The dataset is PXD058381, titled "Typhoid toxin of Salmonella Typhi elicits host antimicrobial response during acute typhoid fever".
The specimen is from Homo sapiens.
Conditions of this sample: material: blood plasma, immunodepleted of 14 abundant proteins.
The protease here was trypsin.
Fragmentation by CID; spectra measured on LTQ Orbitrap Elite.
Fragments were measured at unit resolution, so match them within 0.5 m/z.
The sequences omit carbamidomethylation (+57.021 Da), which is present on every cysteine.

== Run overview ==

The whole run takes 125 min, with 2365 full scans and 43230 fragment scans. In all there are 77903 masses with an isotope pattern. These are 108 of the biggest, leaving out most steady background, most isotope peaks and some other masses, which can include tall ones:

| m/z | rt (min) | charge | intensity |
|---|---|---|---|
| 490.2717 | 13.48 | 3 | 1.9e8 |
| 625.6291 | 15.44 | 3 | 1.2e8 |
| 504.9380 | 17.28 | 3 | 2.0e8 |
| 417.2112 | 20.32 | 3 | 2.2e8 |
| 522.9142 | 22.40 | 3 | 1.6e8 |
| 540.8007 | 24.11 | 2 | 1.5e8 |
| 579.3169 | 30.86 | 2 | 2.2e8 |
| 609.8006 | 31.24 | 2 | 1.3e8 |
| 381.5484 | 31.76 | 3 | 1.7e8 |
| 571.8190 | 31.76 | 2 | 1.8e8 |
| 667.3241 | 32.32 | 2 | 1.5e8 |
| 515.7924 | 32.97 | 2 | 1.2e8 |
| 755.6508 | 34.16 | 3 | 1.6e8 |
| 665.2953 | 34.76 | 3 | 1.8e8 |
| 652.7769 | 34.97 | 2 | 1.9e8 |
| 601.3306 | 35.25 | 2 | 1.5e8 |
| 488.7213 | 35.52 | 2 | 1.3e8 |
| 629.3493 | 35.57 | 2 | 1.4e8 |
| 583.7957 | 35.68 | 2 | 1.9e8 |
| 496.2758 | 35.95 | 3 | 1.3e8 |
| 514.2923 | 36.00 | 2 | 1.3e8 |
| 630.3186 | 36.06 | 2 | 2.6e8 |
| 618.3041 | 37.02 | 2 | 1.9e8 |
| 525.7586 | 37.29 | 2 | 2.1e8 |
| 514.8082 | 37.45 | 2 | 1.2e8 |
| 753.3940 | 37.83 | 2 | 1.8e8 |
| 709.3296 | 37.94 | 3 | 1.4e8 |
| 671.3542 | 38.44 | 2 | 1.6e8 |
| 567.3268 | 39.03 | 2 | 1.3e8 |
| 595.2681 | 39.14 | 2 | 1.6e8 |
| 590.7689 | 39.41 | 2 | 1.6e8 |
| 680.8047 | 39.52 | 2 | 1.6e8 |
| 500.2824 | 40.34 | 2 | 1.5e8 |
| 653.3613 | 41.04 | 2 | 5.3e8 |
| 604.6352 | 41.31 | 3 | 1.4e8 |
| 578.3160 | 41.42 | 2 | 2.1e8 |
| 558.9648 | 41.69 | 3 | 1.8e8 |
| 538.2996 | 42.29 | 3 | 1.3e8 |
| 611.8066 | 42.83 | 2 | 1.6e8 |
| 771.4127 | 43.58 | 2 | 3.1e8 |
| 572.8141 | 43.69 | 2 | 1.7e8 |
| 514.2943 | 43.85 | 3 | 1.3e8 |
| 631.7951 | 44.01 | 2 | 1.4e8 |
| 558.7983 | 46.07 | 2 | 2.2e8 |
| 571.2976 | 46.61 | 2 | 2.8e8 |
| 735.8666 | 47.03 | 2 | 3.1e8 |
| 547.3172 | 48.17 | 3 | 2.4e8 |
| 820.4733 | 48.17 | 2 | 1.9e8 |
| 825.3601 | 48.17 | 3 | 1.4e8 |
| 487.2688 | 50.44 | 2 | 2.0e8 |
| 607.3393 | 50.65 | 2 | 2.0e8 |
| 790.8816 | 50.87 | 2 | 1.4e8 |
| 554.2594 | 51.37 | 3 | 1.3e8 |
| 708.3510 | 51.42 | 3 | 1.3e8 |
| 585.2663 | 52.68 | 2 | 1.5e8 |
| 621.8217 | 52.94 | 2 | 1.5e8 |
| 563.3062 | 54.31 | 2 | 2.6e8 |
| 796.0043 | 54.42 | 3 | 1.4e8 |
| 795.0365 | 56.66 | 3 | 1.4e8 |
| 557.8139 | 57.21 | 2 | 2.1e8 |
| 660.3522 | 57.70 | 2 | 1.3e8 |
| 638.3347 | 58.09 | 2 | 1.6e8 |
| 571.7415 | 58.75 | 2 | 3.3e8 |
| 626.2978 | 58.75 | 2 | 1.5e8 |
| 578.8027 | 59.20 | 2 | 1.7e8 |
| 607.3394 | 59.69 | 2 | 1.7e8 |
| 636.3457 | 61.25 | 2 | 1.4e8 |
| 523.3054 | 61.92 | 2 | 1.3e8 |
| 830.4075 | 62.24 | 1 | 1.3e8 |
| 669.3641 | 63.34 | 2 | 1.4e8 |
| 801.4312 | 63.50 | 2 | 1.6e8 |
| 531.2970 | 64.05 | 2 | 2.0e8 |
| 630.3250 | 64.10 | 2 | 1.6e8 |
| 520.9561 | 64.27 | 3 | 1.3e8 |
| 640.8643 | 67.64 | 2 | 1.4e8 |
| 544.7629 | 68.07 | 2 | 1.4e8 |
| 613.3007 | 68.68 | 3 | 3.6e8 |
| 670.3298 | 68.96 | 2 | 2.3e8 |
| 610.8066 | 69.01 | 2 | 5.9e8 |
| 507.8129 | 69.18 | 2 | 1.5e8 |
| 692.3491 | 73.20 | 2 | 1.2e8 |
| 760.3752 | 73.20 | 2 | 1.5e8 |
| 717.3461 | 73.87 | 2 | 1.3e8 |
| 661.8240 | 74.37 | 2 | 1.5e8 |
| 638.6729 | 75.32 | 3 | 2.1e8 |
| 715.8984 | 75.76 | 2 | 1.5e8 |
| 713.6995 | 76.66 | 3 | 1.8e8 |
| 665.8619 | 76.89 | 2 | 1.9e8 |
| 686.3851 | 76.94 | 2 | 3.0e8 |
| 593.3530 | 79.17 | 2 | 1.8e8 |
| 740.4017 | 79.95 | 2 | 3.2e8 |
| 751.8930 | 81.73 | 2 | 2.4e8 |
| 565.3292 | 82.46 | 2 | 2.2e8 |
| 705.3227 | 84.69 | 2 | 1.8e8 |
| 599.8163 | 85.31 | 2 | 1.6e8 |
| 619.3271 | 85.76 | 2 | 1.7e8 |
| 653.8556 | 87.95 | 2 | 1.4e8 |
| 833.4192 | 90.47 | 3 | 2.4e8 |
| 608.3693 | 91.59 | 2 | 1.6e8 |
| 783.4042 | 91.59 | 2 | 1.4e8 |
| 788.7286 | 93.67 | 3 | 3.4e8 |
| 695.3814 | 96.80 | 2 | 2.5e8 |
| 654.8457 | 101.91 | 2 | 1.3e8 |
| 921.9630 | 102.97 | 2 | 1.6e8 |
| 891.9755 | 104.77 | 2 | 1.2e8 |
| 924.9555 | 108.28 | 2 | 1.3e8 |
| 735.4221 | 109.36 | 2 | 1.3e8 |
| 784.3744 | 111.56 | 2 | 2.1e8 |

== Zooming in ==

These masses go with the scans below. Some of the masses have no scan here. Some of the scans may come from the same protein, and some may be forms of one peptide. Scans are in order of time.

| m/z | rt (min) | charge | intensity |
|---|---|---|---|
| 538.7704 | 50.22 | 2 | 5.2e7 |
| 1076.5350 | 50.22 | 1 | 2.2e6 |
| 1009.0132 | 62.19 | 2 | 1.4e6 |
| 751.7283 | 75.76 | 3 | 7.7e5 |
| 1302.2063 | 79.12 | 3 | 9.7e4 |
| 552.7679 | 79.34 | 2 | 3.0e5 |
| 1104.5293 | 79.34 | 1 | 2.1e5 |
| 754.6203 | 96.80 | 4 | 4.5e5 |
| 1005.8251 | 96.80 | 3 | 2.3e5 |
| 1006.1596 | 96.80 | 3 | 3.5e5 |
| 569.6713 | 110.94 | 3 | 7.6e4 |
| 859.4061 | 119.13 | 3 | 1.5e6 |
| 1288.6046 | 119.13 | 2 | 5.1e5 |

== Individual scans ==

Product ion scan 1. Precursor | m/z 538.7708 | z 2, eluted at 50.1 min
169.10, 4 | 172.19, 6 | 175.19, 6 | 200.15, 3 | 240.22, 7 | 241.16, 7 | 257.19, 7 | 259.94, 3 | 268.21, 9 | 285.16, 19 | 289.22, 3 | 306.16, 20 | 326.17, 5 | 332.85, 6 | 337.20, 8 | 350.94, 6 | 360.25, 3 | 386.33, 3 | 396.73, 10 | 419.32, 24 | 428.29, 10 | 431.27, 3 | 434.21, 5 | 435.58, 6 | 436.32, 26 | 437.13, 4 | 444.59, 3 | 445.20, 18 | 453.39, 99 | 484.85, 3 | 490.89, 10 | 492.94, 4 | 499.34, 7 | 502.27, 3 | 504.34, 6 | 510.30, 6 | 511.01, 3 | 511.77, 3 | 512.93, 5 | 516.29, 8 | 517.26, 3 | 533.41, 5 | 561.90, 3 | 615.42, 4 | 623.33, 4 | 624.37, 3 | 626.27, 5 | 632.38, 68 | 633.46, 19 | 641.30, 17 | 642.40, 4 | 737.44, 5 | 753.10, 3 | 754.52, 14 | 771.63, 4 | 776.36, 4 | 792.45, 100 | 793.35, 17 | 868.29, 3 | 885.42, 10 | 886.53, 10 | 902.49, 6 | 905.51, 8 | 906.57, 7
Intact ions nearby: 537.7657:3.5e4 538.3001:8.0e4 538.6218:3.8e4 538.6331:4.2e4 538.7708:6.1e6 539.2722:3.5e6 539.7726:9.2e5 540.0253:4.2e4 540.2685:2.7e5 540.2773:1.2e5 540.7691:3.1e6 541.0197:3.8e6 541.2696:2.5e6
Fragment matches: 172.19 -> b2+, 175.19 -> y1+, 257.19 -> a3+, 268.21 -> b3-NH3+, 285.16 -> b3+, 289.22 -> y2-NH3+, 306.16 -> y2+, 396.73 -> y6++, 419.32 -> y3+, 445.20 -> b4+, 453.39 -> y7++, 510.30 -> y8++, 615.42 -> y5-NH3+, 632.38 -> y5+, 633.46 -> y5+ isotope, 641.30 -> b6-NH3+, 642.40 -> b6-NH3+ isotope, 792.45 -> y6+, 793.35 -> y6+ isotope, 885.42 -> b8-NH3+, 902.49 -> b8+, 905.51 -> y7+
Sequence: GNLCVNLMR (almost certain, 99%)
Protein: Complement C1q subcomponent subunit B (C1QB, P02746)

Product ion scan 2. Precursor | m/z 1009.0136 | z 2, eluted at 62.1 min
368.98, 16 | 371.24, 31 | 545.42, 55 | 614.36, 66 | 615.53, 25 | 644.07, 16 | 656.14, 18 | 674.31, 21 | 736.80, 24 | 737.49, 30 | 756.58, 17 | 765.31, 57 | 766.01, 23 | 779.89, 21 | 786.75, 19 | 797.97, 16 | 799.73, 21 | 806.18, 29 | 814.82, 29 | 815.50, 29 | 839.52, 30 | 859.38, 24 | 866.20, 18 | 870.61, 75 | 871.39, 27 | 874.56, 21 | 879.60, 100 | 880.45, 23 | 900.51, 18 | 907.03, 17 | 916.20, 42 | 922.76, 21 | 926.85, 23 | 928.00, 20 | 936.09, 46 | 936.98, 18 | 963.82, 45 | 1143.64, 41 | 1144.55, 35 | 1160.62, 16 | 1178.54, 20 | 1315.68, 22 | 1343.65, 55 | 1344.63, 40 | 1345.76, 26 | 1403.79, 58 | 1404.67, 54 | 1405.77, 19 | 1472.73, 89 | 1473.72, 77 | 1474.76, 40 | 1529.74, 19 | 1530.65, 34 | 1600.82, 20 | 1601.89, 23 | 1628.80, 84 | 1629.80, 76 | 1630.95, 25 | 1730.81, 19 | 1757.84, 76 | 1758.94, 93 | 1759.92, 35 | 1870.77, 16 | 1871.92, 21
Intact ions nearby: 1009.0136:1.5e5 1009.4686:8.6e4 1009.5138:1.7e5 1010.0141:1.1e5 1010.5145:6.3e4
Fragment matches: 371.24 -> b4-H2O+ or y3-NH3+, 674.31 -> y6+, 874.56 -> b8-NH3+, 879.60 -> b16++, 907.03 -> y16-H2O++, 916.20 -> y16++, 936.09 -> b17++, 1343.65 -> b12+, 1344.63 -> b12+ isotope, 1628.80 -> y14+, 1757.84 -> b16+, 1758.94 -> b16+ isotope, 1759.92 -> y15+, 1870.77 -> b17+, 1871.92 -> b17+ isotope
Sequence: N(deam)AAMLLEFAAM(ox)YSAKQLK (less likely, 30%); or RFGMKPYTSFQELVGEK (less likely, 15%); or other (about even, 55%)
Another sequence also explains some of the peaks.
Protein: Inhibitor of Bruton tyrosine kinase (IBTK, Q9P2D0), if the peptide is right

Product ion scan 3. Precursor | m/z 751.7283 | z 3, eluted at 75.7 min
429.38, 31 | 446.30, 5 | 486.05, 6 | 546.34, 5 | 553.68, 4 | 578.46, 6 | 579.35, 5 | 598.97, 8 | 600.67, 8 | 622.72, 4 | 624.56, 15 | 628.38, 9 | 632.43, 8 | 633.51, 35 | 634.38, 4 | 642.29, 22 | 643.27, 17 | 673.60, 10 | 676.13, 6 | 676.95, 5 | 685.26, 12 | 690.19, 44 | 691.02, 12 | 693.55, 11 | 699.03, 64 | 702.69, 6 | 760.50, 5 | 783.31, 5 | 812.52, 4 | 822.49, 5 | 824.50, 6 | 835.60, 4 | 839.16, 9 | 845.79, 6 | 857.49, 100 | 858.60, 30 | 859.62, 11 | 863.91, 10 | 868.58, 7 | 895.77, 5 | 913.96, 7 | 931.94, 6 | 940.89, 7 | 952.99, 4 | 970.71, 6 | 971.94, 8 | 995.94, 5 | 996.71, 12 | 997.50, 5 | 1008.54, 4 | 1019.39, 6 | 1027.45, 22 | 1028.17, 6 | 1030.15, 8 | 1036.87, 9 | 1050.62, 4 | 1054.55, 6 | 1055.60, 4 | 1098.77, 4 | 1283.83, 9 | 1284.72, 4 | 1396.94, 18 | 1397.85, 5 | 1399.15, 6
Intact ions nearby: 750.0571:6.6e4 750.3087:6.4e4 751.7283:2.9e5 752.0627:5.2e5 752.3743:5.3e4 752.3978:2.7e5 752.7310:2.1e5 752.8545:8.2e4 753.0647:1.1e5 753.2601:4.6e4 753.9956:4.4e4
Fragment matches: no ion series assigned
Sequence: not identified

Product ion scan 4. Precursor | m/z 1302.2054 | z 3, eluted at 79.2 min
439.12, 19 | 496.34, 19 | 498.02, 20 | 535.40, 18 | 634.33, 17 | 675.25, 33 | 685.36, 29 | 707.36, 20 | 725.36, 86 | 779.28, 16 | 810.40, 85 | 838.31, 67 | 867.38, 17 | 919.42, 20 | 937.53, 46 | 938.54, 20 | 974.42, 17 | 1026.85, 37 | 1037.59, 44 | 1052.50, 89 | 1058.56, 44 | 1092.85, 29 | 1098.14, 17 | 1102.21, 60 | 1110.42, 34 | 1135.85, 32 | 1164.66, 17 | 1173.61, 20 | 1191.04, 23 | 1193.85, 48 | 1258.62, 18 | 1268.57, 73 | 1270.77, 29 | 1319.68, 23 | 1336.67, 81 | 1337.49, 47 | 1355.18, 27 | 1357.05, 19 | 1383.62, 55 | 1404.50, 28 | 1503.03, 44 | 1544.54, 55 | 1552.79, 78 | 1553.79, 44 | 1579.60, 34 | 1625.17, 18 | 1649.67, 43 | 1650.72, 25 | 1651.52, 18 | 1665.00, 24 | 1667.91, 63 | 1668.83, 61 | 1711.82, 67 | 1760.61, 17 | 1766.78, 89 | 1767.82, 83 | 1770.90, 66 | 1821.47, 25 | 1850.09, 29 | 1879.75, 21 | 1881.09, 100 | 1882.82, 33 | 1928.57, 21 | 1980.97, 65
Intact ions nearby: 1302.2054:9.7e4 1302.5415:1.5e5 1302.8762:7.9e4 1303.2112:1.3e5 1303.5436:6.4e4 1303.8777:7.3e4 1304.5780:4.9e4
Fragment matches: 1037.59 -> b8+, 1110.42 -> b27+++, 1164.66 -> y29+++, 1193.85 -> b10+, 1665.00 -> b27++, 1770.90 -> b29++, 1821.47 -> b30++
Sequence: HNCDHEEDVGLTCTGYTDYDDYPPWTWDPTSR with an M+2 precursor (less likely, 20%); or TCQDIDECSFERTCDHICINSPGSFQCLCHR with an M+2 precursor (less likely, 10%); or other (more likely than not, 70%)
Another sequence also explains some of the peaks.
Protein: Soluble scavenger receptor cysteine-rich domain-containing protein SSC5D (SSC5D, A1L4H1), if the peptide is right

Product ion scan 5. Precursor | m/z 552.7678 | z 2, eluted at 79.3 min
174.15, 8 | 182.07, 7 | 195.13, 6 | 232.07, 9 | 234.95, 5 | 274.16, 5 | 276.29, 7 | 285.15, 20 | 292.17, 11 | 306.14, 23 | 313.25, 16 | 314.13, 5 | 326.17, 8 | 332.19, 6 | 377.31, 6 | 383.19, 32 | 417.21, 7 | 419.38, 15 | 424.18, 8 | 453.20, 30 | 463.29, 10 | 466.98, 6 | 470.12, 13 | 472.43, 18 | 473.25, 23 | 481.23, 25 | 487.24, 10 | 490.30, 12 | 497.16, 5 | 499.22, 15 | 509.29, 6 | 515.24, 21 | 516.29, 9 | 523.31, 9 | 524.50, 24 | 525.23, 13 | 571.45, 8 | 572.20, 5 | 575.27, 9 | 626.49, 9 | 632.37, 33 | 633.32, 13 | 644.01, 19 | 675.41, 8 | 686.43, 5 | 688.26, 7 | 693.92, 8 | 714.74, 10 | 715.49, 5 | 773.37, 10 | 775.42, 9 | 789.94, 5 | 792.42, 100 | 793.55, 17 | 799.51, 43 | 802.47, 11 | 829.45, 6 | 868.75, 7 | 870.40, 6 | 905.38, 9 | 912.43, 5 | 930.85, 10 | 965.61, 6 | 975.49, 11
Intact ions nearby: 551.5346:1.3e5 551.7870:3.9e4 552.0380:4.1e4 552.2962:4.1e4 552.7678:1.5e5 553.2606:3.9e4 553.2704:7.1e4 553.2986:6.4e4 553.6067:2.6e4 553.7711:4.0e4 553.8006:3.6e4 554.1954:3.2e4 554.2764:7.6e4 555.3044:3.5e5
Against scan 1, the neutral mass is about 27.99 Da heavier. Shared peaks include that scan's y2+, y3+, y5+, y6+ and y7+. Shifted by that mass: scan 1's b3+ to 313.25, b4+ to 473.25.
Fragment matches: 182.07 -> b2-H2O+, 285.15 -> a3+, 306.14 -> y2+, 313.25 -> b3+, 419.38 -> y3+, 473.25 -> b4+, 572.20 -> b5+, 632.37 -> y5+, 633.32 -> y5+ isotope, 686.43 -> b6+, 775.42 -> y6-NH3+, 792.42 -> y6+, 793.55 -> y6+ isotope, 799.51 -> b7+, 905.38 -> y7+, 912.43 -> b8-H2O+
Sequence: (fo)-GNLCVNLMR (highly likely, 90%)
Protein: Complement C1q subcomponent subunit B (C1QB, P02746)

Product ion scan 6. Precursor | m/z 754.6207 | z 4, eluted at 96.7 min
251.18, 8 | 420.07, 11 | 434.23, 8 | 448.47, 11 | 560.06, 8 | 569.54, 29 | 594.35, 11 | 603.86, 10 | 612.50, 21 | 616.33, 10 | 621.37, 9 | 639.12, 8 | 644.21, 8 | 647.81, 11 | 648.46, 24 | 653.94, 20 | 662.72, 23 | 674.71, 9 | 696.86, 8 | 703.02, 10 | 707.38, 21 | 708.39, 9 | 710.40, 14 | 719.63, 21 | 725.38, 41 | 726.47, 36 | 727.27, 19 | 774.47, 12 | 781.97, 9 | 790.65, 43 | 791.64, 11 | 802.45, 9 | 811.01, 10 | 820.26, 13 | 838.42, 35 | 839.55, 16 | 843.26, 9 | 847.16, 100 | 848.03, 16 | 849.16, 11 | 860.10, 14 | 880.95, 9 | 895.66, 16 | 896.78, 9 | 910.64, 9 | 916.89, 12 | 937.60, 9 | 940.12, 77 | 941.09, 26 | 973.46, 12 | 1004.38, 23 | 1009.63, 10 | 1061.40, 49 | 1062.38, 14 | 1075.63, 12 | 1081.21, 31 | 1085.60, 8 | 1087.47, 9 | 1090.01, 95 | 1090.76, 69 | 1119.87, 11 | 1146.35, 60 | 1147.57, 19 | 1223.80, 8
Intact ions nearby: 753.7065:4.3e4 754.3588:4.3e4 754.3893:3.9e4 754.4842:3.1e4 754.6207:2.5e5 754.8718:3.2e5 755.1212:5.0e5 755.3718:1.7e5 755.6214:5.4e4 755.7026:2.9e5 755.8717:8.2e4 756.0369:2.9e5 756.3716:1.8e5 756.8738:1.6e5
Fragment matches: 251.18 -> b2+, 420.07 -> b8++, 448.47 -> b9++, 569.54 -> b11++, 594.35 -> b6-H2O+, 612.50 -> b6+ or y10++, 616.33 -> y6+, 644.21 -> b18+++, 662.72 -> b12++, 707.38 -> b7-H2O+, 708.39 -> b7-H2O+ isotope, 725.38 -> b7+, 790.65 -> y14++, 802.45 -> y21+++, 838.42 -> b8+, 839.55 -> b8+ isotope, 847.16 -> y15++, 895.66 -> b9+, 896.78 -> b9+ isotope, 940.12 -> y16++, 1004.38 -> y17++, 1009.63 -> b10+, 1061.40 -> y18++, 1090.01 -> y19++, 1146.35 -> y20++, 1223.80 -> y10+
Sequence: HLCGGSIIGNQWILTAAHCFYGVESPK (almost certain, 99%)
Protein: Coagulation factor XI (F11, P03951)

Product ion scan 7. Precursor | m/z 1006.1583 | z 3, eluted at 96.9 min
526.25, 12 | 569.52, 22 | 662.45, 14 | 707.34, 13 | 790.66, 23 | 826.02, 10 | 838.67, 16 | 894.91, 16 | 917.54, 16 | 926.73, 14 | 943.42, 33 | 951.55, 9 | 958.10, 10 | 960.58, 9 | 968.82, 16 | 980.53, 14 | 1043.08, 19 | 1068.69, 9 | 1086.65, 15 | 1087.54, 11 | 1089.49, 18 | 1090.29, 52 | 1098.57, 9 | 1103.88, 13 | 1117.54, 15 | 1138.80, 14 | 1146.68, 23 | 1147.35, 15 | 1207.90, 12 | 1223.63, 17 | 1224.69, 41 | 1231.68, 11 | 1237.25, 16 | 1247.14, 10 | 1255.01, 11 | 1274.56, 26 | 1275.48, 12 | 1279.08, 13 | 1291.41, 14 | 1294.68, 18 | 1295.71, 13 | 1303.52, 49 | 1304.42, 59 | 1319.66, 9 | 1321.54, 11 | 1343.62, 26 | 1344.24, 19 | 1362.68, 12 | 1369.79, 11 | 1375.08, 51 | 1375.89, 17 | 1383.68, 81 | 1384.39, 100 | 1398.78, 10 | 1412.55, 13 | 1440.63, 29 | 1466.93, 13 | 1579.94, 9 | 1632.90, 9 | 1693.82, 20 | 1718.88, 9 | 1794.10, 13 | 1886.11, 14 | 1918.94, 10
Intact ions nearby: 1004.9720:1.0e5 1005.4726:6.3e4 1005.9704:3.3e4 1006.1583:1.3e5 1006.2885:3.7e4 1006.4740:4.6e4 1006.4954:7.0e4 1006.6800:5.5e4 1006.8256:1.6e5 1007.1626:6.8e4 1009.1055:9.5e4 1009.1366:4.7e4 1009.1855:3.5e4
Fragment matches: 707.34 -> b7-H2O+, 790.66 -> y14++, 926.73 -> y8+, 1086.65 -> y9+, 1087.54 -> y9+ isotope, 1090.29 -> y19++, 1138.80 -> b11+, 1146.68 -> y20++, 1223.63 -> y10+, 1279.08 -> b23++, 1294.68 -> y11+, 1295.71 -> y11+ isotope, 1303.52 -> y24++, 1343.62 -> b24++, 1383.68 -> y25++, 1440.63 -> y26++, 1466.93 -> y13+, 1579.94 -> y14+, 1794.10 -> b17+
Sequence: HLCGGSIIGN(deam)QWILTAAHCFYGVESPK (about even, 45%); or HLCGGSIIGNQ(deam)WILTAAHCFYGVESPK (less likely, 30%); or HLCGGSIIGNQWILTAAHCFYGVESPK with an M+1 precursor (less likely, 10%); or other (less likely, 15%)
Protein: Coagulation factor XI (F11, P03951)

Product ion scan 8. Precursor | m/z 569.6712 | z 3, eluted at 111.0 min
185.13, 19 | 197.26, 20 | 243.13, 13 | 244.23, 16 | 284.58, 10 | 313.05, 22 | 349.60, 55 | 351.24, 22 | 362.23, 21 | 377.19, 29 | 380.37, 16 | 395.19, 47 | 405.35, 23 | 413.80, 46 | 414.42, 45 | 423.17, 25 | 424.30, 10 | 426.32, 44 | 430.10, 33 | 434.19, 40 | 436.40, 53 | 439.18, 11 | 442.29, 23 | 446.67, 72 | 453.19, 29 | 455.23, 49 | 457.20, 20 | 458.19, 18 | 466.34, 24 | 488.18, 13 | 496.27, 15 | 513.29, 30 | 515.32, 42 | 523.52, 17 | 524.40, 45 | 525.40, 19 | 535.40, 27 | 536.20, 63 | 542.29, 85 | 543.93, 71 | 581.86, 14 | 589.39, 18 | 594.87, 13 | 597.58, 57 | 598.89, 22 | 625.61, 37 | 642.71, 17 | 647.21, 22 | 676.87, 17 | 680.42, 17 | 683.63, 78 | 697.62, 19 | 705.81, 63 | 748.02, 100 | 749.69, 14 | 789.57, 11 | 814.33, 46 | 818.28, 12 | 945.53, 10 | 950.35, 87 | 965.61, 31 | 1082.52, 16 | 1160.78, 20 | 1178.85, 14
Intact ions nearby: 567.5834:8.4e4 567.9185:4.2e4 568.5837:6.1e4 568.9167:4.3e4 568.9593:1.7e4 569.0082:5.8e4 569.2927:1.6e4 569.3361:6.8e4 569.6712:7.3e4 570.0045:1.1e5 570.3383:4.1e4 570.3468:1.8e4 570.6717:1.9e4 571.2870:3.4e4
Fragment matches: 439.18 -> b4-H2O+, 457.20 -> b4+, 542.29 -> b10++, 625.61 -> y11++, 789.57 -> y14++, 1082.52 -> b10+
Sequence: KEAKPAISEKVQIHK with an M+1 precursor (about even, 50%); or other (about even, 50%)
Protein: Triadin (TRDN, Q13061), if the peptide is right

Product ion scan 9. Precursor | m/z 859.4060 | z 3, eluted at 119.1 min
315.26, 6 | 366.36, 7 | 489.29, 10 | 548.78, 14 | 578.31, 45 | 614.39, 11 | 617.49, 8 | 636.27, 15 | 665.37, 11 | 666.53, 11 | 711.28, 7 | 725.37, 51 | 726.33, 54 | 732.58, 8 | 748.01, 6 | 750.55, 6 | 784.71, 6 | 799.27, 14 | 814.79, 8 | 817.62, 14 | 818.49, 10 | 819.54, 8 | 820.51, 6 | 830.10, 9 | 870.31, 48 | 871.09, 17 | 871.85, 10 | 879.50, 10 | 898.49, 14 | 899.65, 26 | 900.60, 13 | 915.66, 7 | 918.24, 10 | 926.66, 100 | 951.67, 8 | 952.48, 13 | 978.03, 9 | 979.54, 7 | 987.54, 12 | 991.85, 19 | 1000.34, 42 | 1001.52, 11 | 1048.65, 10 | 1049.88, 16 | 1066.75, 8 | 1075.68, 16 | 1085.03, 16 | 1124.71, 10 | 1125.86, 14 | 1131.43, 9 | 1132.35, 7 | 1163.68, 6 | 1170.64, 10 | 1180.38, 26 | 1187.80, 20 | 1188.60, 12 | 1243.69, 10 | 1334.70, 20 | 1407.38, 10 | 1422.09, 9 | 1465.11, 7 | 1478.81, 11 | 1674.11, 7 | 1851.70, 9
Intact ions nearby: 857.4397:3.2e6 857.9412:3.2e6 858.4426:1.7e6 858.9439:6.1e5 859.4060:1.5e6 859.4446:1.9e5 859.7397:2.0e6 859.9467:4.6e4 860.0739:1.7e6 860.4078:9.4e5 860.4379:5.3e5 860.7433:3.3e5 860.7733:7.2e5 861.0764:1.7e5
Fragment matches: 315.26 -> b3+, 366.36 -> y3+, 578.31 -> y5+, 711.28 -> b14++, 725.37 -> y6+, 870.31 -> b17++, 926.66 -> b18++, 951.67 -> y8+, 987.54 -> b10+, 1000.34 -> b19++, 1048.65 -> b20++, 1170.64 -> b22-H2O++ or b12-NH3+, 1334.70 -> b13+, 1478.81 -> b15+
Sequence: NSLLGMEGANSIFSGFLLFPDM(ox)EA (highly likely, 90%)
Protein: Complement C1q subcomponent subunit B (C1QB, P02746)

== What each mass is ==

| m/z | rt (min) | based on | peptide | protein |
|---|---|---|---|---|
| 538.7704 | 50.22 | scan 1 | GNLCVNLMR | C1QB |
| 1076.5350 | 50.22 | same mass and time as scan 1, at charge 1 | GNLCVNLMR | C1QB |
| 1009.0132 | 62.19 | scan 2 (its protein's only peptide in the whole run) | N(deam)AAMLLEFAAM(ox)YSAKQLK (only a guess) | IBTK, if the peptide is right (rests on one peptide) |
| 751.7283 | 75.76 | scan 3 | no label | - |
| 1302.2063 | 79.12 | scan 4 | HNCDHEEDVGLTCTGYTDYDDYPPWTWDPTSR with an M+2 precursor (only a guess) | SSC5D, if the peptide is right |
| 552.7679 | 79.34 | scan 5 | (fo)-GNLCVNLMR | C1QB |
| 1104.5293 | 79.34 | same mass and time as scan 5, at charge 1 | (fo)-GNLCVNLMR | C1QB |
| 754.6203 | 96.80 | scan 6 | HLCGGSIIGNQWILTAAHCFYGVESPK | F11 |
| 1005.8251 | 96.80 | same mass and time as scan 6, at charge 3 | HLCGGSIIGNQWILTAAHCFYGVESPK | F11 |
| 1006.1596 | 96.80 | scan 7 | HLCGGSIIGN(deam)QWILTAAHCFYGVESPK (modification uncertain) | F11 |
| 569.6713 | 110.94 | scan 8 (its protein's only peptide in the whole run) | KEAKPAISEKVQIHK with an M+1 precursor (only a guess) | TRDN, if the peptide is right (rests on one peptide) |
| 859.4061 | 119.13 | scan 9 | NSLLGMEGANSIFSGFLLFPDM(ox)EA | C1QB |
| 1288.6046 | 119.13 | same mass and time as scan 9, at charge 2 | NSLLGMEGANSIFSGFLLFPDM(ox)EA | C1QB |

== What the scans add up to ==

- Scans 1, 5 and 9: 2 peptides of Complement C1q subcomponent subunit B (C1QB, P02746). These scans cover residues 178-186 and 230-253 of its 253 residues.